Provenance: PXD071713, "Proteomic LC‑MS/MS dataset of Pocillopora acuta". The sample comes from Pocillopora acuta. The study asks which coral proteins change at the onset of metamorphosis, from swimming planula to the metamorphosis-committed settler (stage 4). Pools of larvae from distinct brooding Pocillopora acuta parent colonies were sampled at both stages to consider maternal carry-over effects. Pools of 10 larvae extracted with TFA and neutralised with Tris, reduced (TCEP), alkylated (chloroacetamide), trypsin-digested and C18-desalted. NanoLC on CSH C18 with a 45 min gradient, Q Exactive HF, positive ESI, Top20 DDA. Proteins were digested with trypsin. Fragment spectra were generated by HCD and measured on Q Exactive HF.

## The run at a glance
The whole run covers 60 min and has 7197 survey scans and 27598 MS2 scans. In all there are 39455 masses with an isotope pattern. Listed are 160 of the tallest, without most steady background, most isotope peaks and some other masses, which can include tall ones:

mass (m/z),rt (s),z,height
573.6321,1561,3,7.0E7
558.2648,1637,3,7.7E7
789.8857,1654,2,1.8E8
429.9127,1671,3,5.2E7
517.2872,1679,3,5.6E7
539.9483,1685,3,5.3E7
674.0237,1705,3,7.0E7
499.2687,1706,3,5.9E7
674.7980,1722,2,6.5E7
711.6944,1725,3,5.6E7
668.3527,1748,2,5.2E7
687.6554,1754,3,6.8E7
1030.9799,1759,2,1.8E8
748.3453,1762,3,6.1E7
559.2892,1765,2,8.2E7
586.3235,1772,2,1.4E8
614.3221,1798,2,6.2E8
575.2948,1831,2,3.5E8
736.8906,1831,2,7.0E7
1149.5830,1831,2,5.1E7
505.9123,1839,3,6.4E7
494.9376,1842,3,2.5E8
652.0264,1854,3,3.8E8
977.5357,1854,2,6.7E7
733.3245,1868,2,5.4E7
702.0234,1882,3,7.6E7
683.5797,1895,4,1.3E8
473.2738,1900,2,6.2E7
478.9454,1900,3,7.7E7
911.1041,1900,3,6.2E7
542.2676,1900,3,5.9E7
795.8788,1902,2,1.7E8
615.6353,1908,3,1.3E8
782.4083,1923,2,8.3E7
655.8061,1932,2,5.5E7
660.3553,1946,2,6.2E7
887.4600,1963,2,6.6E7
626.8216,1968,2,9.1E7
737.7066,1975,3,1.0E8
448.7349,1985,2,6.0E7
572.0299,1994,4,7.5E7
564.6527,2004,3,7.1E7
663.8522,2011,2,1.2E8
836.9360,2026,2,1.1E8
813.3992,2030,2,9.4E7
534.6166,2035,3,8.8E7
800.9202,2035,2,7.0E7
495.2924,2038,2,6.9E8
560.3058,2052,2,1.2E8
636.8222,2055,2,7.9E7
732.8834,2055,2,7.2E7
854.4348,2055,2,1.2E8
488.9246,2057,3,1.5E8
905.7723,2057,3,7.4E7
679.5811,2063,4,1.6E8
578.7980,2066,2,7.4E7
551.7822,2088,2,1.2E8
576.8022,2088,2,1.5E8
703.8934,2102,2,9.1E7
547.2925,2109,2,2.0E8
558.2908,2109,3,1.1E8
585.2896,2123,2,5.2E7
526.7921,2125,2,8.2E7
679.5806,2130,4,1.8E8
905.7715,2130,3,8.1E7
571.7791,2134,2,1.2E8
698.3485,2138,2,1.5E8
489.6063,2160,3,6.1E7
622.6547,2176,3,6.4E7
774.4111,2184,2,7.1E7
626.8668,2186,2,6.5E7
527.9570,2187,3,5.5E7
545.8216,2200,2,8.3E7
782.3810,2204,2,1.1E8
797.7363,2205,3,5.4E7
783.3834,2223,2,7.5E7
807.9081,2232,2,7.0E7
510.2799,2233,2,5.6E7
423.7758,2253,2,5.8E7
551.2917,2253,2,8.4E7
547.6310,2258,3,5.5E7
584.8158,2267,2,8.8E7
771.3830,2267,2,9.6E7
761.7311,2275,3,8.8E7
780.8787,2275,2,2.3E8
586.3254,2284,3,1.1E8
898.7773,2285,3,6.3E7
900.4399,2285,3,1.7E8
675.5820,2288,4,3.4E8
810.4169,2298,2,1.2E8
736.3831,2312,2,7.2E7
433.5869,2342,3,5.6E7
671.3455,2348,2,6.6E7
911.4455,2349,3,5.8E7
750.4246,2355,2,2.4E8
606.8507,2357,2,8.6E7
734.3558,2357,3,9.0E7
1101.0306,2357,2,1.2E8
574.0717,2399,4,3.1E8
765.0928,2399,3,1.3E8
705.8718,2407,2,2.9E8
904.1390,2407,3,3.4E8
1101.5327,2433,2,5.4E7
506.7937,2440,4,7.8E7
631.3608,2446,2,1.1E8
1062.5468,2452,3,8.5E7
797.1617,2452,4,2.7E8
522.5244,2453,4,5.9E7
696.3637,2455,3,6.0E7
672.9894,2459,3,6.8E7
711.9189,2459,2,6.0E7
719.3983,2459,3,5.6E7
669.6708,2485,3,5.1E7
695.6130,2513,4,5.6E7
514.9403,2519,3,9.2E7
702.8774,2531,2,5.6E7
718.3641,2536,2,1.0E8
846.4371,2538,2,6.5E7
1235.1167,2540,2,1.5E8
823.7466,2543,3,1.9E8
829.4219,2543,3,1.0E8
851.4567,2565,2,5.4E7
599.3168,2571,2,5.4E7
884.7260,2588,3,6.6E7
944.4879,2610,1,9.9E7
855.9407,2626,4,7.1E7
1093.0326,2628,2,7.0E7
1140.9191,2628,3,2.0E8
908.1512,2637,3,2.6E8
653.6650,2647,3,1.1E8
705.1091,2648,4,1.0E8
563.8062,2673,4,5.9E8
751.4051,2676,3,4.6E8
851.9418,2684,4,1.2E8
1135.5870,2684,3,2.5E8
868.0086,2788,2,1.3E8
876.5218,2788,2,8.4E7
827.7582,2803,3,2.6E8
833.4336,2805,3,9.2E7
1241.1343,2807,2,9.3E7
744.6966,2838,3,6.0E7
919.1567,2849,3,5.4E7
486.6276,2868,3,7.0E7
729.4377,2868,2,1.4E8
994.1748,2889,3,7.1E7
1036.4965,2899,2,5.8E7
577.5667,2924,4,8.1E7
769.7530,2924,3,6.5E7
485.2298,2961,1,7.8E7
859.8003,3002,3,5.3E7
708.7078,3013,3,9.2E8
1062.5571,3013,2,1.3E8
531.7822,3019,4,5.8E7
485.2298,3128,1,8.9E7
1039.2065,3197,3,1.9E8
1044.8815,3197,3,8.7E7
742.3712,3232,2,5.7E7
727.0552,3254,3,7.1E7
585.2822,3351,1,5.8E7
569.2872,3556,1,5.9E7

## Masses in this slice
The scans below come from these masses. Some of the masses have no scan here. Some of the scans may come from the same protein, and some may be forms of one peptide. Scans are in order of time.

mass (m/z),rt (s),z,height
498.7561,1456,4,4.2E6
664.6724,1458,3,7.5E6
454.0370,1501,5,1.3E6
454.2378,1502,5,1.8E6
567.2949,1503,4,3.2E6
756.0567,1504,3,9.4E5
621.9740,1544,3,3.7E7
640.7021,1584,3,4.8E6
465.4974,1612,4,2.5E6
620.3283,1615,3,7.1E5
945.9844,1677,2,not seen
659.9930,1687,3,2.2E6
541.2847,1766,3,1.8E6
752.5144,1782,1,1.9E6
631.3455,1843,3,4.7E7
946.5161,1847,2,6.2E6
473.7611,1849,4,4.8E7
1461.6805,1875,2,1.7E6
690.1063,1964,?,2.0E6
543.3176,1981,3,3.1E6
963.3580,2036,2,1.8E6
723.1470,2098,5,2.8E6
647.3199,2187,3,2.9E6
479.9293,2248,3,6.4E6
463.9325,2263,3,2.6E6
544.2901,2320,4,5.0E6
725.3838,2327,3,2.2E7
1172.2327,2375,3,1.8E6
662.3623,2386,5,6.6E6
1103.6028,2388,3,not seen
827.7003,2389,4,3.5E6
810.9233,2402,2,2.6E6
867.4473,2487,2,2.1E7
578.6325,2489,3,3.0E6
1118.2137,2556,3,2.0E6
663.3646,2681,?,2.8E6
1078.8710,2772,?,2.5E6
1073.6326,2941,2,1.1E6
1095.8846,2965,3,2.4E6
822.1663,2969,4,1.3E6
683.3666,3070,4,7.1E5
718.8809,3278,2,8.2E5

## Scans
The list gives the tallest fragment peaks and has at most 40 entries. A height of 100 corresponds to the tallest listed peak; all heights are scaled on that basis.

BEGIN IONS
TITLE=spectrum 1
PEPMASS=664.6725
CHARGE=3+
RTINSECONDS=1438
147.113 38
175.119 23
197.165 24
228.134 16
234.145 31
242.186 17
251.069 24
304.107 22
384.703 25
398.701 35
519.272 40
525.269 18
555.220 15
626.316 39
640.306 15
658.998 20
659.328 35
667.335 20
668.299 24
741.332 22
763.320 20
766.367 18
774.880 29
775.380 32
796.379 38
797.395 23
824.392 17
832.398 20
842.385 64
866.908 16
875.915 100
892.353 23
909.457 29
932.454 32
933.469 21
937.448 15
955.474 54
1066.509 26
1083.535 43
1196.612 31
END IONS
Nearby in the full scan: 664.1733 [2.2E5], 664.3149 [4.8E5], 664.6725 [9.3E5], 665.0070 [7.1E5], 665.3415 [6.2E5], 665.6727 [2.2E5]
Top candidate: KISDASGHLQITDTSGFSK (low) / KLSDASGHLQITDTSGFSK (low)
The sequence fits with Ile and with Leu.
Source protein: Gelsolin-like domain-containing protein (PMEA_00025899, A0AAU9W0B7, Pocillopora meandrina)
Peak annotations for the first candidate:
y1 147.11
y2 234.15
b2 242.19
b8++ 398.70
b10++ 519.27
y5 525.27
y6 626.32
parent-NH3+++ 659.00
b7 659.33
y12++ 667.34
y7 741.33
y15-NH3++ 766.37
y15++ 774.88
y15++ M+1 775.38
b16-H2O++ 797.40
y8-H2O 824.39
y16++ 832.40
y8 842.39
y17-H2O++ 866.91
y17++ 875.92
y18++ 932.45
y9-H2O 937.45
y9 955.47
y10-NH3 1066.51
y10 1083.54
y11 1196.61

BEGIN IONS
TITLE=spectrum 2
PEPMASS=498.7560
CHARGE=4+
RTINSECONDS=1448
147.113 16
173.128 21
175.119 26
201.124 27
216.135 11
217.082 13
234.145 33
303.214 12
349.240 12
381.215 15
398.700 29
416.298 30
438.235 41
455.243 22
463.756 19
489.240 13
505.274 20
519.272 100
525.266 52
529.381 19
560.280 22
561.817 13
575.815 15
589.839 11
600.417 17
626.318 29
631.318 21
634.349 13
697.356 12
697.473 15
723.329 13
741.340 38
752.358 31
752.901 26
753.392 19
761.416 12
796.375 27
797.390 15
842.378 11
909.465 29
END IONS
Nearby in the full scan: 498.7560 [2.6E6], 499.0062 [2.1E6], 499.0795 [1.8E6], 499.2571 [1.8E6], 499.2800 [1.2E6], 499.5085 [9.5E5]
Top candidate: KISDASGHLQITDTSGFSK (low) / KLSDASGHLQITDTSGFSK (low)
The sequence fits with Ile and with Leu.
Source protein: Gelsolin-like domain-containing protein (PMEA_00025899, A0AAU9W0B7, Pocillopora meandrina)
Peak annotations for the first candidate:
y1 147.11
int. IS-CO 173.13
int. IS 201.12
y2-H2O 216.14
int. TD 217.08
y2 234.15
y3 381.22
b8++ 398.70
y4 438.24
b9++ 455.24
b10++ 519.27
y5 525.27
b11++ 575.82
y6 626.32
y7-H2O 723.33
y7 741.34
b16-H2O++ 797.39

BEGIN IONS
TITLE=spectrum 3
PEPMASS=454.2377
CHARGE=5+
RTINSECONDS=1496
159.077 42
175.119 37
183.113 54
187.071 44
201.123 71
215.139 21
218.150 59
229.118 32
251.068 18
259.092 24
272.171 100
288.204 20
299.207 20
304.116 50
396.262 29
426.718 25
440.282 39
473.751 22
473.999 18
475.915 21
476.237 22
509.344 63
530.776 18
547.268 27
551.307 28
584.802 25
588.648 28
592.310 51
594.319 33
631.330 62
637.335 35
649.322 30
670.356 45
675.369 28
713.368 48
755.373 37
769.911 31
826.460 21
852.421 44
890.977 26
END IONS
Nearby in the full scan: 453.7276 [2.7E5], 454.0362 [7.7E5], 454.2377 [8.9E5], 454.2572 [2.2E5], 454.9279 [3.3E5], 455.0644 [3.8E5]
Top candidate: AGEVEELIKEHEQVKAEEAK isolated at M+1 (high)
Source protein: Proteasome subunit alpha type-4 (pdam_00013395, A0A3M6TME5, Pocillopora damicornis)
Peak annotations:
y2-NH3 201.12
y2 218.15
int. VKA 299.21
y12+++ 475.92
y4 476.24
y5 547.27
y14+++ 551.31
y10++ 584.80
y15+++ 594.32
y16+++ 637.34
y11++ 649.32
y17+++ 670.36
y6 675.37
y12++ 713.37
y13++ 769.91
y14++ 826.46
y15++ 890.98

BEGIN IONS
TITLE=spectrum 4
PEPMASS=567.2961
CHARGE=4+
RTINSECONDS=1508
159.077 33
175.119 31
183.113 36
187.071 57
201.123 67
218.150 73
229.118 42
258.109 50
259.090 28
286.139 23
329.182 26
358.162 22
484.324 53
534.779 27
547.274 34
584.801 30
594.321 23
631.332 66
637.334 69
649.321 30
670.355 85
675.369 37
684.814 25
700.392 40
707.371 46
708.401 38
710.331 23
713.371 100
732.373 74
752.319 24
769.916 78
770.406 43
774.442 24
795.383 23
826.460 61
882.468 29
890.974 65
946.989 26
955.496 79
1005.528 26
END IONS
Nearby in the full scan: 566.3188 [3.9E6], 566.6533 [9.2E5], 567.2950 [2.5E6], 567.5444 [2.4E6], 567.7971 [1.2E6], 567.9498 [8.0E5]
Top candidate: AGEVEELIKEHEQVKAEEAK (high)
Source protein: Proteasome subunit alpha type-4 (pdam_00013395, A0A3M6TME5, Pocillopora damicornis)
Peak annotations:
int. GE-CO 159.08
int. GE 187.07
y2-NH3 201.12
y2 218.15
int. EV 229.12
b3 258.11
int. EE 259.09
int. GEV 286.14
y3-H2O 329.18
int. EVE 358.16
y5 547.27
y10++ 584.80
y15+++ 594.32
y16+++ 637.33
y11++ 649.32
y17+++ 670.36
y6 675.37
b7-H2O 710.33
y12++ 713.37
y19+++ 732.37
y13++ 769.92
y7 774.44
y14++ 826.46
y15-NH3++ 882.47
y15++ 890.97
y16-NH3++ 946.99
y16++ 955.50

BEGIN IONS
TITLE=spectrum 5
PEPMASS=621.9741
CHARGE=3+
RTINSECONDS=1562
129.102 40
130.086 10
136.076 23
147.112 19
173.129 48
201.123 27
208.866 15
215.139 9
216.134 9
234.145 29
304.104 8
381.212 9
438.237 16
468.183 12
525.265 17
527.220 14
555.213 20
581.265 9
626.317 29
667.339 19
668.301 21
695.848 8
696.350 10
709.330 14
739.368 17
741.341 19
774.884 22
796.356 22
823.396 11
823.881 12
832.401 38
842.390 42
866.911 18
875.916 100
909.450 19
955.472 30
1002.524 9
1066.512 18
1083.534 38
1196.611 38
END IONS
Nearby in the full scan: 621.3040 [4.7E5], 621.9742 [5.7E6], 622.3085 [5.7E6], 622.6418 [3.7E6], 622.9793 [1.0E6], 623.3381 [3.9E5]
Top candidate: ISDASGHLQITDTSGFSK (low) / LSDASGHLQITDTSGFSK (low)
The sequence fits with Ile and with Leu.
Source protein: Gelsolin-like domain-containing protein (PMEA_00025899, A0AAU9W0B7, Pocillopora meandrina)
Peak annotations for the first candidate:
y1-H2O 129.10
y1-NH3 130.09
y1 147.11
a2 173.13
b2 201.12
int. IT 215.14
y2-H2O 216.13
y2 234.15
y3 381.21
y4 438.24
y5 525.27
y6 626.32
y12++ 667.34
b7 668.30
y13++ 695.85
y13++ M+1 696.35
y14++ 739.37
y7 741.34
y15++ 774.88
y16-H2O++ 823.40
y16-NH3++ 823.88
y16++ 832.40
y8 842.39
y17-H2O++ 866.91
y17++ 875.92
b9 909.45
y9 955.47
y10-NH3 1066.51
y10 1083.53
y11 1196.61

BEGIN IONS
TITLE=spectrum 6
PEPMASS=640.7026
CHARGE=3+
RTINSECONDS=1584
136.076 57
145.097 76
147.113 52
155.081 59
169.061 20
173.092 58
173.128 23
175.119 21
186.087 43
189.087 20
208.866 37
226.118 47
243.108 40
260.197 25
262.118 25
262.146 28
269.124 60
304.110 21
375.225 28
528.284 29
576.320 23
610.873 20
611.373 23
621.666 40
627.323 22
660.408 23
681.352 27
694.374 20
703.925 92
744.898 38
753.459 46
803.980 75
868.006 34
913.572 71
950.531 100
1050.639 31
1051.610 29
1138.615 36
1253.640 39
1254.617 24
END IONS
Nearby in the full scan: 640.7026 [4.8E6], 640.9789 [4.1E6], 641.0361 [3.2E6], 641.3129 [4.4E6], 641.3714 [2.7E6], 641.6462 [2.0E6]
Top candidate: ANGATVSVGIHPSKVEIIK (high)
Source protein: KOW domain-containing protein (pdam_00007177, A0A3M6USA5, Pocillopora damicornis)
Peak annotations:
y1 147.11
b2-NH3 169.06
b2 186.09
b3 243.11
y2 260.20
y11++ 610.87
y11++ M+1 611.37
y12++ 660.41
y13++ 703.93
y14++ 753.46
y15++ 803.98
y17++ 868.01
y8 913.57
y9 1050.64
Further peaks fit a co-eluting peptide: ATASSSYDSTPDHLIIDK, 3+, precursor 640.98. Ions: b2 173.09, y3 375.23, y8 950.53, y10 1138.62, y11 1253.64

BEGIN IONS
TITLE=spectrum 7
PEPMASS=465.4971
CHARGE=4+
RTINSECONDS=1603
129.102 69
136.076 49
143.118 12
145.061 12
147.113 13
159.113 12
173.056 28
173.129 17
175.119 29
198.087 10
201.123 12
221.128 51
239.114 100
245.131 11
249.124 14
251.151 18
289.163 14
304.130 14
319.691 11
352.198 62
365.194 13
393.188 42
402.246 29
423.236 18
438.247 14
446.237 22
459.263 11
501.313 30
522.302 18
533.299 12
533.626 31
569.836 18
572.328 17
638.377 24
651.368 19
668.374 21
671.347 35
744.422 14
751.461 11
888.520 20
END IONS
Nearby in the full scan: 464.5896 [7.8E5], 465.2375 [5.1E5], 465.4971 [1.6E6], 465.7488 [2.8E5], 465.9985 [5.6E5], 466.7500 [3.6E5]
Top candidate: DGAQSVYHLHIHVIGGR (high)
Source protein: HIT domain-containing protein (pdam_00003891, A0A3M6U606, Pocillopora damicornis)
Peak annotations:
Imm-Y 136.08
a2 145.06
b2 173.06
y1 175.12
y3 289.16
y6++ 319.69
y4 402.25
y5 501.31
y10++ 569.84
y6 638.38
y11++ 651.37
y13++ 744.42
y7 751.46
y8 888.52

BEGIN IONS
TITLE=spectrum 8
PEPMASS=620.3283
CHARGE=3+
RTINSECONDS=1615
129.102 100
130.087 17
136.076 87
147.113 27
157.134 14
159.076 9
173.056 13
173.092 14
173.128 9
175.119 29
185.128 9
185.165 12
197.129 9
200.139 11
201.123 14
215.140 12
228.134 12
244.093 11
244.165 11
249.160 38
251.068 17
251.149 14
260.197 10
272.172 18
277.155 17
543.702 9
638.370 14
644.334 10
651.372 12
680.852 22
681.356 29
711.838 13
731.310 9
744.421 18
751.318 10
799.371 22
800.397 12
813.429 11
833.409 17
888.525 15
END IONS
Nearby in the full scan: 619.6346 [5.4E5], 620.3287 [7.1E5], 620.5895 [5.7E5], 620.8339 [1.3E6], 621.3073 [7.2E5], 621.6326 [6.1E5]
The same neutral mass as scan 7, at another charge and at about the same time. Recurring here: that scan's b2, y1, y6, y8, y11++ and y13++.
Top candidate: DGAQSVYHLHIHVIGGR (fairly high)
Source protein: HIT domain-containing protein (pdam_00003891, A0A3M6U606, Pocillopora damicornis)
Peak annotations:
Imm-Y 136.08
b2 173.06
y1 175.12
int. IGG 228.13
b3 244.09
y6 638.37
y11++ 651.37
y13++ 744.42
y8 888.53

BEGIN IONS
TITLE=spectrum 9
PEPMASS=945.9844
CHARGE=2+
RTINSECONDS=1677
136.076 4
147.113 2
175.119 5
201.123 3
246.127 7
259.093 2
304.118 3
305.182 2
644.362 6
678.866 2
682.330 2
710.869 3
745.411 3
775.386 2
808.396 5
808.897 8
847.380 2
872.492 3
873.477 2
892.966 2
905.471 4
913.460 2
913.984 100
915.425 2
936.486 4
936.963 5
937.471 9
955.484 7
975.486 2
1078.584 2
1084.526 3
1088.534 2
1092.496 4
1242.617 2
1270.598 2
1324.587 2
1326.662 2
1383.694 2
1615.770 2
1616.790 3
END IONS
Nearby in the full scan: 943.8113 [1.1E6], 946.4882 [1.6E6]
Top candidate: LVEENRVDESVLSM[Oxidation]VR (fairly high)
Source protein: Uncharacterized protein (pdam_00010055, A0A3M6TT20, Pocillopora damicornis)
Peak annotations:
y1 175.12
y12-CH4SO++ 678.87
y12++ 710.87
y13++ 775.39
parent-CH4SO++ 913.98
y8 936.49
parent-NH3++ 937.47
b8 955.48
b9 1084.53

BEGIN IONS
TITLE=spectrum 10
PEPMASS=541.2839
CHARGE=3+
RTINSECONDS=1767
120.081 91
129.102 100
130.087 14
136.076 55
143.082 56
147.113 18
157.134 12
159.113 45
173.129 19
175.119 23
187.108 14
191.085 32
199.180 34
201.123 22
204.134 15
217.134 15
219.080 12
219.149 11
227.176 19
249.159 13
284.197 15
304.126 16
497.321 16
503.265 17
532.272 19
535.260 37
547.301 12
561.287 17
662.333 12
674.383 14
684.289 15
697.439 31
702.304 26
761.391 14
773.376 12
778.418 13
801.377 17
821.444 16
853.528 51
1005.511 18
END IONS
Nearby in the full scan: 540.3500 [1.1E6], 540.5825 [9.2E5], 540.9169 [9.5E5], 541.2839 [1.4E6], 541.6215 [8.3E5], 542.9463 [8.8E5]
Top candidate: SVLDSKDVFVVDNGK (fairly high)
Source protein: Gelsolin-like domain-containing protein (PMEA_00025899, A0AAU9W0B7, Pocillopora meandrina)
Peak annotations:
Imm-F 120.08
y1-H2O 129.10
y1-NH3 130.09
y1 147.11
a2 159.11
b2 187.11
y2 204.13
y5 532.27

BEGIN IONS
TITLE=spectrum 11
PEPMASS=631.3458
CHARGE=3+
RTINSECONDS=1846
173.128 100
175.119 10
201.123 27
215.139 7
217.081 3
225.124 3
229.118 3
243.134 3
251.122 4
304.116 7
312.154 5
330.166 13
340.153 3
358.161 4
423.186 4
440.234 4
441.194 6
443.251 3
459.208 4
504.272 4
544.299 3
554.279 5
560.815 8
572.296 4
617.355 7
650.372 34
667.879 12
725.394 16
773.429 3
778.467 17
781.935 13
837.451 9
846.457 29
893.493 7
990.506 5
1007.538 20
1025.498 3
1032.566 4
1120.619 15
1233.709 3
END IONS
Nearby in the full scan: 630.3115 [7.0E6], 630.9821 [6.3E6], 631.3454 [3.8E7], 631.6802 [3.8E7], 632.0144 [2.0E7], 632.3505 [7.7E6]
Top candidate: TVELDTLLNDKPIQHR (high)
Source protein: Gelsolin-like domain-containing protein (PMEA_00025899, A0AAU9W0B7, Pocillopora meandrina)
Peak annotations:
a2 173.13
y1 175.12
b2 201.12
int. TL 215.14
int. DT 217.08
int. EL-H2O 225.12
int. VE 229.12
int. EL 243.13
b3-H2O 312.15
b3 330.17
int. ELD-H2O 340.15
int. ELD 358.16
y3 440.23
b4 443.25
int. ELDT 459.21
y8++ 504.27
y9++ 560.82
y10++ 617.36
y5 650.37
y11++ 667.88
y12++ 725.39
y13-NH3++ 773.43
y6 778.47
y13++ 781.94
y14-H2O++ 837.45
y14++ 846.46
y7 893.49
y8-NH3 990.51
y8 1007.54
y9 1120.62
y10 1233.71

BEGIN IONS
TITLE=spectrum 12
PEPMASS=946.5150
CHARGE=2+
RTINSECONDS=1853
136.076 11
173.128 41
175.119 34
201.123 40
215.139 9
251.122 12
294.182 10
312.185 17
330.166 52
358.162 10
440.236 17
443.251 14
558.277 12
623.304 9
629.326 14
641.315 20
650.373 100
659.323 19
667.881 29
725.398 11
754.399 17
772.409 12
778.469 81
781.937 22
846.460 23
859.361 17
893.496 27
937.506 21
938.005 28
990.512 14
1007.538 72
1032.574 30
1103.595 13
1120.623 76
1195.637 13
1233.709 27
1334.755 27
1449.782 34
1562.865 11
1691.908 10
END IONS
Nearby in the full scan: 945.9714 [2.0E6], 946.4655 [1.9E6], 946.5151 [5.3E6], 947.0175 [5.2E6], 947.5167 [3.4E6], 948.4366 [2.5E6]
The same neutral mass as scan 11, at another charge and at about the same time. The peaks in common include scan 11's y7, y8, y9, y10, y11++, y12++, y13++ and y14++.
Top candidate: TVELDTLLNDKPIQHR (high)
Source protein: Gelsolin-like domain-containing protein (PMEA_00025899, A0AAU9W0B7, Pocillopora meandrina)
Peak annotations:
a2 173.13
y1 175.12
b2 201.12
int. TL 215.14
b3 330.17
int. ELD 358.16
y3 440.24
b4 443.25
b5 558.28
b6-H2O 641.32
y5 650.37
b6 659.32
y11++ 667.88
y12++ 725.40
b7-H2O 754.40
b7 772.41
y6 778.47
y13++ 781.94
y14++ 846.46
y7 893.50
parent-H2O++ 937.51
parent-NH3++ 938.01
y8-NH3 990.51
y8 1007.54
y9-NH3 1103.60
y9 1120.62
y10 1233.71
y11 1334.76
y12 1449.78
y13 1562.87
y14 1691.91

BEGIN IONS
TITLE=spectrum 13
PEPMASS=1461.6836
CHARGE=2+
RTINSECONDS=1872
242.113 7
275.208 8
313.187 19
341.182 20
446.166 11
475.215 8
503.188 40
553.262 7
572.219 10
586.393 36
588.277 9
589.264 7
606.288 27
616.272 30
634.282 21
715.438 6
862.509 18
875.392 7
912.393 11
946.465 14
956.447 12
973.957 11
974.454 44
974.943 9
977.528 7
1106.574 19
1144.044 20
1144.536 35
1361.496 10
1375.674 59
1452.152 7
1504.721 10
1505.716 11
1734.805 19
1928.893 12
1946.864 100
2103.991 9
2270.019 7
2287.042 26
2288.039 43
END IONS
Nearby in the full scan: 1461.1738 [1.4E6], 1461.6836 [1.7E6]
Top candidate: EGGYGGLPSGVPDTEEPGDEDFEPTIKK isolated at M+2 (fairly high)
Source protein: Gelsolin-like domain-containing protein (PMEA_00025899, A0AAU9W0B7, Pocillopora meandrina)
Peak annotations:
int. PSG 242.11
y2 275.21
int. PSGV 341.18
b5-H2O 446.17
int. FEPT 475.22
b6-H2O 503.19
int. PSGVPD 553.26
int. PDTEE 572.22
y5 586.39
a7 606.29
b7-H2O 616.27
b7 634.28
y6 715.44
y7 862.51
b10 875.39
a11 946.47
b11-H2O 956.45
y17++ 973.96
b11 974.45
y8 977.53
y9 1106.57
y21++ 1144.04
y21++ M+1 1144.54
y12 1375.67
parent-NH3++ 1452.15
y13 1504.72
y13 M+1 1505.72
y15 1734.81
y17-H2O 1928.89
y17 1946.86
y21-NH3 2270.02
y21 2287.04
y21 M+1 2288.04

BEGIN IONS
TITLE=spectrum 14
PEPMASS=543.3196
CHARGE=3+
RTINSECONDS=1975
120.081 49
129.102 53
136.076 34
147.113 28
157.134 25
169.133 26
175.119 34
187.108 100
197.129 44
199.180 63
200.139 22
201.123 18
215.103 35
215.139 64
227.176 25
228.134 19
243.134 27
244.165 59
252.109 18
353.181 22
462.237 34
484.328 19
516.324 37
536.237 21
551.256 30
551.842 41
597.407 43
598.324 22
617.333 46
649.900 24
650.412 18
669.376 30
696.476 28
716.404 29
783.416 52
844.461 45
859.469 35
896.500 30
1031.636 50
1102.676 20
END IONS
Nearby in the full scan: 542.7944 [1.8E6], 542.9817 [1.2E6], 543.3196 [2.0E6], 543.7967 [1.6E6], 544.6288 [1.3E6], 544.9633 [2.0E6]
Top candidate: DVNPVAPTHVLVIPR isolated at M+1 (high)
Source protein: HIT domain-containing protein (pdam_00003891, A0A3M6U606, Pocillopora damicornis)
Peak annotations:
y1 175.12
a2 187.11
b2 215.10
y4 484.33
y9++ 516.32
y10++ 551.84
y5 597.41
y12++ 649.90
b13-H2O++ 669.38
y6 696.48
y9 1031.64
y10 1102.68

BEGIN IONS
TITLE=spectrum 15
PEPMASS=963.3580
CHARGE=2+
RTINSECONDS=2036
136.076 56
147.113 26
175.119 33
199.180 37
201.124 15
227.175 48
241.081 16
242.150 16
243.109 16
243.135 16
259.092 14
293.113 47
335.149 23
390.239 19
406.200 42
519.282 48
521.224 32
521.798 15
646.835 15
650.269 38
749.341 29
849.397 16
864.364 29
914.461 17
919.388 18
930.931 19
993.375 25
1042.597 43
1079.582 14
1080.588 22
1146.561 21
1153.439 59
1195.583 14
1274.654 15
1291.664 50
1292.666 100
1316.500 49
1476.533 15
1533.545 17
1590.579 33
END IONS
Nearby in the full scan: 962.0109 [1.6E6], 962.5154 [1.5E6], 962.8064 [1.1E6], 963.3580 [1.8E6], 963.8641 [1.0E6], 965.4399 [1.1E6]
Top candidate: GMFGGC[Carbamidomethyl]YC[Carbamidomethyl]EDVEWC[Carbamidomethyl]R (high)
Source protein: Uncharacterized protein (pdam_00001152, A0A3M6V1X6, Pocillopora damicornis)
Peak annotations:
Imm-Y 136.08
y1 175.12
y2 335.15
y3 521.22
y4 650.27
y5 749.34
y6 864.36
y8 1153.44
y9 1316.50
y10 1476.53
y11 1533.55
y12 1590.58
Further peaks fit a co-eluting peptide: IIYELPDSPDGNHVLLK, 2+, precursor 962.01. Ions: y1 147.11, b2 227.18, b3 390.24, b4 519.28, y10 1079.58, y12 1291.66

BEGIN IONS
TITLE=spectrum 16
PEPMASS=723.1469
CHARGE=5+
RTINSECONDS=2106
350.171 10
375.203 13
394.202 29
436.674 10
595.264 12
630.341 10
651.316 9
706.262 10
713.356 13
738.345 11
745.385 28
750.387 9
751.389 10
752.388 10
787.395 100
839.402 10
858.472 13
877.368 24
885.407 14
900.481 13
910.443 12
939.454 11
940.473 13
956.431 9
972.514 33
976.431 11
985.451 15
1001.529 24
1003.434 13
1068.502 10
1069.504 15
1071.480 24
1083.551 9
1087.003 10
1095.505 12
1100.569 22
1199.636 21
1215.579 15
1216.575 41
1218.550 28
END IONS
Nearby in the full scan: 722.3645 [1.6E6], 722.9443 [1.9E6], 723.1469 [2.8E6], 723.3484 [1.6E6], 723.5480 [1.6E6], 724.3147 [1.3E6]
Top candidate: DGVHHC[Carbamidomethyl]PSLWAGTNAGHIYVC[Carbamidomethyl]YLTIPEEEKR isolated at M+2 (low)
Source protein: Uncharacterized protein (pdam_00010055, A0A3M6TT20, Pocillopora damicornis), if the peptide is right
Peak annotations:
y6++ 394.20
b8-H2O++ 436.67
b10++ 595.26
y10-H2O++ 630.34
b6 706.26
y6 787.40
y7 900.48
y8 1001.53
b9 1003.43
b20++ 1087.00

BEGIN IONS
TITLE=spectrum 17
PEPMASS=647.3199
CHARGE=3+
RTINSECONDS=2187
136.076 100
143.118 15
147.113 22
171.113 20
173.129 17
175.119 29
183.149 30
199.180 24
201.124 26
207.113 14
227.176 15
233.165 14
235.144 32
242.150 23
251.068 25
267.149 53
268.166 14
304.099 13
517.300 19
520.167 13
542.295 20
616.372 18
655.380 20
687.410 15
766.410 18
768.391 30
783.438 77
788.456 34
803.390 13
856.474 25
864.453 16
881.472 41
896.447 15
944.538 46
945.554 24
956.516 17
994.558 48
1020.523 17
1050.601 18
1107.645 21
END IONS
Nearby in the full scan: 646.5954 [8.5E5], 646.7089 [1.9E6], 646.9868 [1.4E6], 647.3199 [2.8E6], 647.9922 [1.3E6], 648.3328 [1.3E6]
Top candidate: FFDGDSYIILNTYKDK isolated at M+1 (fairly high)
Source protein: Gelsolin-like domain-containing protein (PMEA_00025899, A0AAU9W0B7, Pocillopora meandrina)
Peak annotations:
Imm-Y 136.08
y1 147.11
a2 267.15
y6 768.39
y7-NH3 864.45
y7 881.47
y15++ 896.45
y8 994.56
y9 1107.65

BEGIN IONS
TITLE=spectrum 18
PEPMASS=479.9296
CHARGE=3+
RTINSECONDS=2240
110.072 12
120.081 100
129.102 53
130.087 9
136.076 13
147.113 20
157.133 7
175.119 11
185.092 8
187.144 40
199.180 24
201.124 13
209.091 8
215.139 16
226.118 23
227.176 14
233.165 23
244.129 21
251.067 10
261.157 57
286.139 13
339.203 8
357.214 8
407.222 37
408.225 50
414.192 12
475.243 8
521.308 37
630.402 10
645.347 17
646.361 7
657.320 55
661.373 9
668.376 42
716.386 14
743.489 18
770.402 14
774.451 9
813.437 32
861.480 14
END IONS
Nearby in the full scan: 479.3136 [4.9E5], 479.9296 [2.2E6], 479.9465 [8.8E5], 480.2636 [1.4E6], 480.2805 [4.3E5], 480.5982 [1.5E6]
Top candidate: DKLGQDLFLFNK (high)
Source protein: Uncharacterized protein (pdam_00010055, A0A3M6TT20, Pocillopora damicornis)
Peak annotations:
Imm-F 120.08
y1-H2O 129.10
y1-NH3 130.09
y1 147.11
b2-H2O 226.12
b2 244.13
y2 261.16
b3-H2O 339.20
b3 357.21
y3 408.23
y4 521.31
b6 657.32
y5 668.38
b7 770.40

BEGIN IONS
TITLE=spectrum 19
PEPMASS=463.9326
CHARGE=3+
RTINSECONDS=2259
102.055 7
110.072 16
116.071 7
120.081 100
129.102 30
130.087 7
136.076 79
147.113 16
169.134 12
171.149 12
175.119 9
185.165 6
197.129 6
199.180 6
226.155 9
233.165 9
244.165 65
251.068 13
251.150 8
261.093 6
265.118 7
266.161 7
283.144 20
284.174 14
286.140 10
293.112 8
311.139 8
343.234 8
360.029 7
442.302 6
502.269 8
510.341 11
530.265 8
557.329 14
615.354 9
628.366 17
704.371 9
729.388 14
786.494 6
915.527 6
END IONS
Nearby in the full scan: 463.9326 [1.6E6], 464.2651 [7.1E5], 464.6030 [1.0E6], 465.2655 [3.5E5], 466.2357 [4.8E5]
Top candidate: LKMELFADVVPK (high)
Source protein: Peptidyl-prolyl cis-trans isomerase (pdam_00014338, A0A3M6TFP5, Pocillopora damicornis)
Peak annotations:
Imm-E 102.06
Imm-F 120.08
y1-H2O 129.10
y1-NH3 130.09
y1 147.11
int. VP-CO 169.13
int. VP 197.13
y2-H2O 226.16
y2 244.17
int. ADV 286.14
y3 343.23
y4 442.30
b4 502.27
y5 557.33
b5 615.35
y6 628.37

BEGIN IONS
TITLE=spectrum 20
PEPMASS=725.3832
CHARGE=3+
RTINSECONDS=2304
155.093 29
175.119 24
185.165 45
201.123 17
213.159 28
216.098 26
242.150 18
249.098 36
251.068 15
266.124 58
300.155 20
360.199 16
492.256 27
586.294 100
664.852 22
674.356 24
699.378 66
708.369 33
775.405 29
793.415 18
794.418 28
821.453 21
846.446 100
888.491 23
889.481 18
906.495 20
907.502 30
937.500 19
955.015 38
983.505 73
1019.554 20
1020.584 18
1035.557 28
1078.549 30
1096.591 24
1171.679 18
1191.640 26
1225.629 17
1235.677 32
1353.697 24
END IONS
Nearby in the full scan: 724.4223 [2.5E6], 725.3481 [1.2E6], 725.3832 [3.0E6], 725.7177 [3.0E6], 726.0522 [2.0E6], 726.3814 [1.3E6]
Top candidate: HQLETVIQELHFLPEQGR (high)
Source protein: Uncharacterized protein (pdam_00010055, A0A3M6TT20, Pocillopora damicornis)
Peak annotations:
y1 175.12
int. VI-CO 185.17
int. TV 201.12
int. VI 213.16
int. QL 242.15
b2-NH3 249.10
b2 266.12
y3 360.20
y8++ 492.26
y5 586.29
b11++ 664.85
y6 699.38
b6 708.37
b7 821.45
y7 846.45
y16++ 955.02
y8 983.51
b9 1078.55
y9 1096.59
b10 1191.64
y10 1225.63
y11 1353.70
Further peaks fit a co-eluting peptide: GEIIFLTGAGSGIGR, 2+, precursor 724.40. Ions: b3 300.16, y8 674.36, y9 775.41, y10 888.49, y11 1035.56

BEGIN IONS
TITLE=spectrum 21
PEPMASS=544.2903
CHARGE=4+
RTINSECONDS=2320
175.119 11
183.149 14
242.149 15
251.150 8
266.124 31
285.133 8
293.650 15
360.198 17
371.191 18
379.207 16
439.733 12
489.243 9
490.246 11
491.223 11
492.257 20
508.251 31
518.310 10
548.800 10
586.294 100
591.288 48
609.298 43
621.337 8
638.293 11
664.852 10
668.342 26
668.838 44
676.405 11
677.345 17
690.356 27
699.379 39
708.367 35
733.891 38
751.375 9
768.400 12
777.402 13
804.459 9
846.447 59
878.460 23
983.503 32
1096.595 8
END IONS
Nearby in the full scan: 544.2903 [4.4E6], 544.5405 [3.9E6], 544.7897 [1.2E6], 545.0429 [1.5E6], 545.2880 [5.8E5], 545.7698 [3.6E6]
The same neutral mass as scan 20, at another charge and at about the same time. The peaks in common include scan 20's y1, y3, y5, y6, y7, y8, y8++ and y9.
Top candidate: HQLETVIQELHFLPEQGR (high)
Source protein: Uncharacterized protein (pdam_00010055, A0A3M6TT20, Pocillopora damicornis)
Peak annotations:
y1 175.12
int. QL 242.15
int. LH 251.15
b2 266.12
int. HF 285.13
y5++ 293.65
y3 360.20
int. QLE 371.19
b3 379.21
y4 489.24
b4-NH3 491.22
y8++ 492.26
b4 508.25
y9++ 548.80
y5 586.29
b5-H2O 591.29
b5 609.30
b11++ 664.85
y11-H2O++ 668.34
y11-NH3++ 668.84
y11++ 677.35
b6-H2O 690.36
y6 699.38
b6 708.37
y12++ 733.89
y7 846.45
y8 983.50
y9 1096.60

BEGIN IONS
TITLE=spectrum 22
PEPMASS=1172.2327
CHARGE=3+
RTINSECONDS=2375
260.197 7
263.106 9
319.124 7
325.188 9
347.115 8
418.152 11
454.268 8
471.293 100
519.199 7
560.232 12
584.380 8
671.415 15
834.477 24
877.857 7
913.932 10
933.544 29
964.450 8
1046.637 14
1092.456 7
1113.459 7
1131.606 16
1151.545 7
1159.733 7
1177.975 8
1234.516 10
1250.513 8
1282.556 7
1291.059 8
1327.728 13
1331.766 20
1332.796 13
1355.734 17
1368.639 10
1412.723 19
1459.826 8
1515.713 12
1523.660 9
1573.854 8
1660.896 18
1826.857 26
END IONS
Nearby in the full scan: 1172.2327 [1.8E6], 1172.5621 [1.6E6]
Top candidate: SKNDDSGM[Oxidation]VYHC[Carbamidomethyl]LAC[Carbamidomethyl]VSNQGDLIVYSIPNLK isolated at M+1 (fairly high)
Source protein: Uncharacterized protein (pdam_00010055, A0A3M6TT20, Pocillopora damicornis)
Peak annotations:
y2 260.20
int. IPN 325.19
y4-NH3 454.27
y4 471.29
b5 560.23
y5 584.38
y6 671.42
y7 834.48
b15++ 877.86
y8 933.54
y9 1046.64
b10 1113.46
b21++ 1177.98
b22++ 1234.52
b11 1250.51
b23-NH3++ 1282.56
b23++ 1291.06
y12 1331.77
y13 1459.83
y14 1573.85
y15 1660.90

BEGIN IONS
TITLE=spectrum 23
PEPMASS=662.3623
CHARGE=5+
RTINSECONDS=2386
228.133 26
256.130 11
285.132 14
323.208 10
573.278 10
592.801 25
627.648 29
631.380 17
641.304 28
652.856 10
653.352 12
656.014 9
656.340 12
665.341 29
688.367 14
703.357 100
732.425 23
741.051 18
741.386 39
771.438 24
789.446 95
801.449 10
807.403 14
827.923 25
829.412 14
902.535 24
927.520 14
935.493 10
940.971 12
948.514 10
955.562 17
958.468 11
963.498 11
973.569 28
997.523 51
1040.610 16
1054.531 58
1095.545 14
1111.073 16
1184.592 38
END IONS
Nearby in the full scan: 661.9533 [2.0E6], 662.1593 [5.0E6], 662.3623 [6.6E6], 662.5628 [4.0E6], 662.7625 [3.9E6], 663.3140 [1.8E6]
Top candidate: AVEHGFPPKPSAIAHDPELNLLAIGTSNGLLK isolated at M+1 (fairly high)
Source protein: Uncharacterized protein (pdam_00010055, A0A3M6TT20, Pocillopora damicornis)
Peak annotations:
int. LN 228.13
int. PSA 256.13
int. PPK 323.21
b18+++ 627.65
y6 631.38
b6 641.30
b19+++ 665.34
b20+++ 703.36
y7 732.43
b21+++ 741.05
b21+++ M+1 741.39
y8-H2O 771.44
y8 789.45
b16++ 827.92
y9 902.54
b18++ 940.97
y10-H2O 955.56
b9 963.50
y10 973.57
b20++ 1054.53
b21++ 1111.07

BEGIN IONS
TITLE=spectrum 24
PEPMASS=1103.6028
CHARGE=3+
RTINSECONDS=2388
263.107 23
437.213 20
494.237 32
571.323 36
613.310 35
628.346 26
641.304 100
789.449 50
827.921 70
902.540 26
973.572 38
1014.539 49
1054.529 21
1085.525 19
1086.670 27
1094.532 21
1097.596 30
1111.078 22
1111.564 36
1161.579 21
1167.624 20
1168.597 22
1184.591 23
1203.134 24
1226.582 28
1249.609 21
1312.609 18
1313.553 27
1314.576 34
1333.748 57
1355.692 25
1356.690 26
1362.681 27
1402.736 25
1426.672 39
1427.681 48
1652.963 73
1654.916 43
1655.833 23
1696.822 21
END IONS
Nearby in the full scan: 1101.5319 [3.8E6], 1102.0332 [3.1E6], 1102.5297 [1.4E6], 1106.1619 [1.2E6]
Top candidate: AVEHGFPPKPSAIAHDPELNLLAIGTSNGLLK isolated at M+2 (fairly high)
Source protein: Uncharacterized protein (pdam_00010055, A0A3M6TT20, Pocillopora damicornis)
Peak annotations:
b4 437.21
b5 494.24
a6 613.31
b6 641.30
y8 789.45
b16++ 827.92
y9 902.54
y10 973.57
b20++ 1054.53
y11 1086.67
b21++ 1111.08
b22++ 1167.62
b23++ 1203.13
y26++ 1333.75
b14 1402.74
y16 1652.96

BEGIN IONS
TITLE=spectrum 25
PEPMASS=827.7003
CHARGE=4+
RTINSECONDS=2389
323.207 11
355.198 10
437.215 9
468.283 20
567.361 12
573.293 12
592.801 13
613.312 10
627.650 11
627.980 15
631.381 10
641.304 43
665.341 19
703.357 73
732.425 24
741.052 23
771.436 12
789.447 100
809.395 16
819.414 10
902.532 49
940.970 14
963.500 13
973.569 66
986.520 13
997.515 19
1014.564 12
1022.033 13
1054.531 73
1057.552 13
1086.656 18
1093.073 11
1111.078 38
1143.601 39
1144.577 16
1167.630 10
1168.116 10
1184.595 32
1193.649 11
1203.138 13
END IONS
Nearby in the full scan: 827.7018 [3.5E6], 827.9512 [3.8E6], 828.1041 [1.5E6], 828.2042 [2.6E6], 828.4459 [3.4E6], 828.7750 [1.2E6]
Top candidate: AVEHGFPPKPSAIAHDPELNLLAIGTSNGLLK isolated at M+1 (fairly high)
Source protein: Uncharacterized protein (pdam_00010055, A0A3M6TT20, Pocillopora damicornis)
Peak annotations:
int. PPK 323.21
b4 437.22
a6 613.31
b18+++ 627.65
b18+++ M+1 627.98
y6 631.38
b6 641.30
b19+++ 665.34
b20+++ 703.36
y7 732.43
b21+++ 741.05
y8-H2O 771.44
y8 789.45
b16-NH3++ 819.41
y9 902.53
b18++ 940.97
b9 963.50
y10 973.57
b19++ 997.52
b20++ 1054.53
y11 1086.66
b21++ 1111.08
b22++ 1167.63
b23++ 1203.14

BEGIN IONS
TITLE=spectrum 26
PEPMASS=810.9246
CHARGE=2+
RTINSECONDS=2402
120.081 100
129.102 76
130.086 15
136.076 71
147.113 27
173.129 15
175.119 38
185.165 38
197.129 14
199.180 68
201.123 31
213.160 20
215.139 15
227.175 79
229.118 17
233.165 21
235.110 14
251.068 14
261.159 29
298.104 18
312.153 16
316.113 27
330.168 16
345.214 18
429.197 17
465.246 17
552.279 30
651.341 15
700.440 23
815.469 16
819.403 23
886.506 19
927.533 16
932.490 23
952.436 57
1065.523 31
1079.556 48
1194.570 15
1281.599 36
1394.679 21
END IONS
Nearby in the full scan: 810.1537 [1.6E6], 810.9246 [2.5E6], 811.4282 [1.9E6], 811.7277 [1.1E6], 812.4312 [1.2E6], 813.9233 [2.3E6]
Top candidate: ILLSELGEDVSFGNK (high)
Source protein: Pre-mRNA processing factor 4 (PRP4)-like domain-containing protein (pdam_00005880, A0A3M6TBK3, Pocillopora damicornis)
Peak annotations:
Imm-F 120.08
y1-H2O 129.10
y1-NH3 130.09
y1 147.11
int. LS-CO 173.13
a2 199.18
int. LS 201.12
b2 227.18
int. SF 235.11
y2 261.16
int. LSE 330.17
int. ELGE 429.20
y4 465.25
y5 552.28
y6 651.34
y9 952.44
y10 1065.52
y11 1194.57
y12 1281.60
y13 1394.68

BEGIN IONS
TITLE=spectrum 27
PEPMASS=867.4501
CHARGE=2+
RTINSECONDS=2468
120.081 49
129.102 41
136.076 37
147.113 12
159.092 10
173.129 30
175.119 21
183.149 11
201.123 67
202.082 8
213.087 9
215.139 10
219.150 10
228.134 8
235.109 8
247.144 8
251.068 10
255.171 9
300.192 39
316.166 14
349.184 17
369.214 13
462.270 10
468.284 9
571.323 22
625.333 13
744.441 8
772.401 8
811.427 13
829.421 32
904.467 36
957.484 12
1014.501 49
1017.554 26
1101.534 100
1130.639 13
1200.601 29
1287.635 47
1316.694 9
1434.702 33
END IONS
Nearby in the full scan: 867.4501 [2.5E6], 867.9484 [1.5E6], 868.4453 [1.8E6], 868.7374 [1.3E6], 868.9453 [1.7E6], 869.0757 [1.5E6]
Top candidate: SLVFSVSGQGFYLSSR (high)
Source protein: Uncharacterized protein (pdam_00010055, A0A3M6TT20, Pocillopora damicornis)
Peak annotations:
Imm-F 120.08
Imm-Y 136.08
a2 173.13
y1 175.12
b2 201.12
int. VF-CO 219.15
int. FS 235.11
int. VF 247.14
b3 300.19
y3 349.18
y4 462.27
y5 625.33
y6 772.40
y7 829.42
y8 957.48
y9 1014.50
y10 1101.53
y11 1200.60
y12 1287.64
y13 1434.70
Further peaks fit a co-eluting peptide: SGQFDALIC[Carbamidomethyl]GGALLTGR, 2+, precursor 868.44. Ions: y8 744.44, y9 904.47, y10 1017.55, y11 1130.64, y13 1316.69

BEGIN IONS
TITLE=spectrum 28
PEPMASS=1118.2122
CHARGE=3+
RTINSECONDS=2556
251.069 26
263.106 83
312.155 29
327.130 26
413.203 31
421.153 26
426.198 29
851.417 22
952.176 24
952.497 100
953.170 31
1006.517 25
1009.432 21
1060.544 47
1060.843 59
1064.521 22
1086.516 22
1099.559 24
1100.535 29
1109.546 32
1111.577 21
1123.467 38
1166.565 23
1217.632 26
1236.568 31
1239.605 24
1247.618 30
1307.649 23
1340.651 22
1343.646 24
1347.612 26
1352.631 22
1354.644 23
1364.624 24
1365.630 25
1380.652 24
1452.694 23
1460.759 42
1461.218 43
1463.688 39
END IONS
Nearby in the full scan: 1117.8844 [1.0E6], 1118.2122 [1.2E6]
Top candidate: ESITPDNVYIIDNGLEIVQINGASC[Carbamidomethyl]DKDEK isolated at M+3 (low) / ESITPDN[Deamidated]VYIIDNGLEIVQINGASC[Carbamidomethyl]DKDEK isolated at M+2 (very low)
Either deamidation, or the instrument picked a heavier isotope.
Source protein: Gelsolin-like domain-containing protein (PMEA_00025899, A0AAU9W0B7, Pocillopora meandrina), if the peptide is right
Peak annotations for the first candidate:
b3-H2O 312.16
int. PDN 327.13
b4-H2O 413.20
int. PDNV 426.20
y9 1009.43
y20-H2O++ 1100.54
y20++ 1109.55
y10 1123.47
y11 1236.57
y22++ 1247.62
b12-NH3 1343.65
y12 1364.62
y12 M+1 1365.63
y13 1463.69

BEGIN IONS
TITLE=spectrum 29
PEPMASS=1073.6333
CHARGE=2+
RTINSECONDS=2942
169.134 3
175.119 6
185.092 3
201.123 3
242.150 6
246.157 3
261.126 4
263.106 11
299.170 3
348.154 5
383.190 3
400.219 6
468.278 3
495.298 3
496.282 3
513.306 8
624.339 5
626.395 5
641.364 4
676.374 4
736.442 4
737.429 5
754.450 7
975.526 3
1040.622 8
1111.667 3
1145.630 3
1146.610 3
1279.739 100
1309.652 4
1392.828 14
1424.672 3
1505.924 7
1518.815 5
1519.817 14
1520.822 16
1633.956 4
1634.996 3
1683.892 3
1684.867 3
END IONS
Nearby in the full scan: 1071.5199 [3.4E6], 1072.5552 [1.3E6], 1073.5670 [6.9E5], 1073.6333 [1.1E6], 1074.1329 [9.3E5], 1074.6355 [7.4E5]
Top candidate: LQTGLQLIPAAPVSALVVEAR (high)
Source protein: Uncharacterized protein (pdam_00010055, A0A3M6TT20, Pocillopora damicornis)
Peak annotations:
y1 175.12
b2 242.15
y2 246.16
int. GLQ 299.17
b4-NH3 383.19
b4 400.22
b5-H2O 495.30
b5-NH3 496.28
b5 513.31
b6-NH3 624.34
b6 641.36
b7-H2O 736.44
b7-NH3 737.43
b7 754.45
y10 1040.62
y11 1111.67
y13 1279.74
y14 1392.83
y15 1505.92
y16 1633.96

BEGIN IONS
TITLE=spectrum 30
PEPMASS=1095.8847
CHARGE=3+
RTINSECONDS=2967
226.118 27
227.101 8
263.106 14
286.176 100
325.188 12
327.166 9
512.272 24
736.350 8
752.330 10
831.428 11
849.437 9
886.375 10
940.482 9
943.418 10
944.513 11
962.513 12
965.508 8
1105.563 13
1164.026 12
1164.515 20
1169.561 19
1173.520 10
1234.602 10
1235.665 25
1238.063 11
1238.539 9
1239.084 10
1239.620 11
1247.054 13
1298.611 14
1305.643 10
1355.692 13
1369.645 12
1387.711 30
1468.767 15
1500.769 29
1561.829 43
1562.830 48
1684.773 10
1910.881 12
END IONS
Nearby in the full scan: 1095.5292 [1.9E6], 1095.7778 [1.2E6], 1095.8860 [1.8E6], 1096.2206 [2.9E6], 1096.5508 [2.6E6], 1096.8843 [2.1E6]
Top candidate: FTLSATDLLKPDC[Carbamidomethyl]VLELAEGM[Oxidation]RPAEPEPAV (fairly high)
Source protein: Uncharacterized protein (pdam_00010055, A0A3M6TT20, Pocillopora damicornis)
Peak annotations:
y3 286.18
y5 512.27
b7 736.35
b8-H2O 831.43
b8 849.44
b9-H2O 944.51
b9 962.51
y9 965.51
y11-CH4SO 1105.56
y11 1169.56
y12-CH4SO 1234.60
y12 1298.61
y13-CH4SO 1305.64
y13 1369.65
b25++ 1387.71

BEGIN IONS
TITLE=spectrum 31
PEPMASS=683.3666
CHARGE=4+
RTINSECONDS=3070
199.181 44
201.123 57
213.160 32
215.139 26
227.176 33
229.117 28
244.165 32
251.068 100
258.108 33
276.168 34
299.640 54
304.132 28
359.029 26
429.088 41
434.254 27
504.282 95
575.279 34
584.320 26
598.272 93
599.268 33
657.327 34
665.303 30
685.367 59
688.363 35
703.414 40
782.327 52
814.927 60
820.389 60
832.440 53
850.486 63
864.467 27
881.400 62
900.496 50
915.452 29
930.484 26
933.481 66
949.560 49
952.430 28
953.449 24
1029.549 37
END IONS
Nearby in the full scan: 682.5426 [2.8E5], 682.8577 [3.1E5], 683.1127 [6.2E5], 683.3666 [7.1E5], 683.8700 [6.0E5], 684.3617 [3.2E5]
Top candidate: SVGLVVDLHFHGTQPIVELLDDVAR isolated at M+1 (low) / SVGLVVDLHFHGTQ[Deamidated]PIVELLDDVAR (very low)
Either deamidation, or the instrument picked a heavier isotope.
Source protein: RRM domain-containing protein (pdam_00002539, A0A3M6TS23, Pocillopora damicornis), if the peptide is right
Peak annotations for the first candidate:
y5 575.28
y6 688.36
b17++ 900.50
y8 930.48
y9 1029.55

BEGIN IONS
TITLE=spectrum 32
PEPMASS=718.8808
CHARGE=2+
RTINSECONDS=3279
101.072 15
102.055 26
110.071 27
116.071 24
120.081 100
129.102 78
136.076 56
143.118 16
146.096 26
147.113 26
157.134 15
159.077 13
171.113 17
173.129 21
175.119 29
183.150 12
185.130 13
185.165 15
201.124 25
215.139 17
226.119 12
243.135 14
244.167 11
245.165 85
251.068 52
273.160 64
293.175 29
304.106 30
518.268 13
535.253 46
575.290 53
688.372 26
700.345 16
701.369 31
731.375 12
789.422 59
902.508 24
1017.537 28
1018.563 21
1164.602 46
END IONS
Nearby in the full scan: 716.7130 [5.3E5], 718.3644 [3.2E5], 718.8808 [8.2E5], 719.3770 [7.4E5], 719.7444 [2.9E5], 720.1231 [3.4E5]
Top candidate: no peptide assigned

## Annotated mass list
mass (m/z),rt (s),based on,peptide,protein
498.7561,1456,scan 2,KISDASGHLQITDTSGFSK (I or L uncertain),Gelsolin-like domain-containing protein (A0AAU9W0B7)
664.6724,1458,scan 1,KISDASGHLQITDTSGFSK (I or L uncertain),Gelsolin-like domain-containing protein (A0AAU9W0B7)
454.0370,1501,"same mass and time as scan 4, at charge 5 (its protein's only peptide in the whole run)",AGEVEELIKEHEQVKAEEAK,Proteasome subunit alpha type-4 (A0A3M6TME5) (rests on one peptide)
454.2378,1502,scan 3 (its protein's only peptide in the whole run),AGEVEELIKEHEQVKAEEAK isolated at M+1,Proteasome subunit alpha type-4 (A0A3M6TME5) (rests on one peptide)
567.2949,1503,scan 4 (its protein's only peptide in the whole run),AGEVEELIKEHEQVKAEEAK,Proteasome subunit alpha type-4 (A0A3M6TME5) (rests on one peptide)
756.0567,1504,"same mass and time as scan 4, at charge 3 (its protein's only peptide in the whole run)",AGEVEELIKEHEQVKAEEAK,Proteasome subunit alpha type-4 (A0A3M6TME5) (rests on one peptide)
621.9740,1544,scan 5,ISDASGHLQITDTSGFSK (I or L uncertain),Gelsolin-like domain-containing protein (A0AAU9W0B7)
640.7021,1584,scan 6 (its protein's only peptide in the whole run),ANGATVSVGIHPSKVEIIK,KOW domain-containing protein (A0A3M6USA5) (rests on one peptide)
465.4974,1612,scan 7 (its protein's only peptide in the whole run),DGAQSVYHLHIHVIGGR,HIT domain-containing protein (A0A3M6U606) (rests on one peptide)
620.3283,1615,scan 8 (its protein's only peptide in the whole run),DGAQSVYHLHIHVIGGR,HIT domain-containing protein (A0A3M6U606) (rests on one peptide)
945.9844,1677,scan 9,LVEENRVDESVLSM[Oxidation]VR,Uncharacterized protein (A0A3M6TT20)
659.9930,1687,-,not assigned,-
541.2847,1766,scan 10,SVLDSKDVFVVDNGK,Gelsolin-like domain-containing protein (A0AAU9W0B7)
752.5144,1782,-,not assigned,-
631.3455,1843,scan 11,TVELDTLLNDKPIQHR,Gelsolin-like domain-containing protein (A0AAU9W0B7)
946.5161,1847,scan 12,TVELDTLLNDKPIQHR,Gelsolin-like domain-containing protein (A0AAU9W0B7)
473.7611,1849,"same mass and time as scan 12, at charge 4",TVELDTLLNDKPIQHR,Gelsolin-like domain-containing protein (A0AAU9W0B7)
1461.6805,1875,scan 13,EGGYGGLPSGVPDTEEPGDEDFEPTIKK isolated at M+2,Gelsolin-like domain-containing protein (A0AAU9W0B7)
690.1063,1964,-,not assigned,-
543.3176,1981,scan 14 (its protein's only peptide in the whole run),DVNPVAPTHVLVIPR isolated at M+1,HIT domain-containing protein (A0A3M6U606) (rests on one peptide)
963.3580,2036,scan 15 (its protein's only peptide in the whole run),GMFGGC[Carbamidomethyl]YC[Carbamidomethyl]EDVEWC[Carbamidomethyl]R,Uncharacterized protein (A0A3M6V1X6) (rests on one peptide)
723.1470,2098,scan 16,DGVHHC[Carbamidomethyl]PSLWAGTNAGHIYVC[Carbamidomethyl]YLTIPEEEKR isolated at M+2 (uncertain),"Uncharacterized protein (A0A3M6TT20), if the peptide is right"
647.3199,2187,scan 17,FFDGDSYIILNTYKDK isolated at M+1,Gelsolin-like domain-containing protein (A0AAU9W0B7)
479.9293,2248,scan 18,DKLGQDLFLFNK,Uncharacterized protein (A0A3M6TT20)
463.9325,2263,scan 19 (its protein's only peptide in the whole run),LKMELFADVVPK,Peptidyl-prolyl cis-trans isomerase (A0A3M6TFP5) (rests on one peptide)
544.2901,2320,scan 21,HQLETVIQELHFLPEQGR,Uncharacterized protein (A0A3M6TT20)
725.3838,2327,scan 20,HQLETVIQELHFLPEQGR,Uncharacterized protein (A0A3M6TT20)
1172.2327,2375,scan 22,SKNDDSGM[Oxidation]VYHC[Carbamidomethyl]LAC[Carbamidomethyl]VSNQGDLIVYSIPNLK isolated at M+1,Uncharacterized protein (A0A3M6TT20)
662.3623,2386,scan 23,AVEHGFPPKPSAIAHDPELNLLAIGTSNGLLK isolated at M+1,Uncharacterized protein (A0A3M6TT20)
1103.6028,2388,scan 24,AVEHGFPPKPSAIAHDPELNLLAIGTSNGLLK isolated at M+2,Uncharacterized protein (A0A3M6TT20)
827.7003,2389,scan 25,AVEHGFPPKPSAIAHDPELNLLAIGTSNGLLK isolated at M+1,Uncharacterized protein (A0A3M6TT20)
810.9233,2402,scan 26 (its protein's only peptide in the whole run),ILLSELGEDVSFGNK,Pre-mRNA processing factor 4 (PRP4)-like domain-containing protein (A0A3M6TBK3) (rests on one peptide)
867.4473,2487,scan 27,SLVFSVSGQGFYLSSR,Uncharacterized protein (A0A3M6TT20)
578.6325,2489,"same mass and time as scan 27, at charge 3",SLVFSVSGQGFYLSSR,Uncharacterized protein (A0A3M6TT20)
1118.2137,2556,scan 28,ESITPDNVYIIDNGLEIVQINGASC[Carbamidomethyl]DKDEK isolated at M+3 (uncertain),"Gelsolin-like domain-containing protein (A0AAU9W0B7), if the peptide is right"
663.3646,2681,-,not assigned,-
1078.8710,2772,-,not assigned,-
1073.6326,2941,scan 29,LQTGLQLIPAAPVSALVVEAR,Uncharacterized protein (A0A3M6TT20)
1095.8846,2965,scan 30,FTLSATDLLKPDC[Carbamidomethyl]VLELAEGM[Oxidation]RPAEPEPAV,Uncharacterized protein (A0A3M6TT20)
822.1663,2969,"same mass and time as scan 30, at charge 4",FTLSATDLLKPDC[Carbamidomethyl]VLELAEGM[Oxidation]RPAEPEPAV,Uncharacterized protein (A0A3M6TT20)
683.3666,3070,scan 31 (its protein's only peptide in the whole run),SVGLVVDLHFHGTQPIVELLDDVAR isolated at M+1 (only a guess),"RRM domain-containing protein (A0A3M6TS23), if the peptide is right (rests on one peptide)"
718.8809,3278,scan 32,not assigned,-

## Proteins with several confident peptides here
- Scans 1, 2, 5, 10, 11, 12, 13 and 17: 6 peptides of Gelsolin-like domain-containing protein (PMEA_00025899, A0AAU9W0B7, Pocillopora meandrina). These scans cover residues 70-85, 114-129 and 243-303 of its 355 residues. Scan 28 may belong here too.
- Scans 7, 8 and 14: 2 peptides of HIT domain-containing protein (pdam_00003891, A0A3M6U606, Pocillopora damicornis). These scans cover residues 89-103 and 150-166 of its 173 residues.
- Scans 9, 18, 20, 21, 22, 23, 24, 25, 27, 29 and 30: 8 peptides of Uncharacterized protein (pdam_00010055, A0A3M6TT20, Pocillopora damicornis). These scans cover residues 18-61, 74-91, 582-602, 694-709, 846-876, 894-909 and 915-944 of its 1207 residues. Scan 16 may belong here too.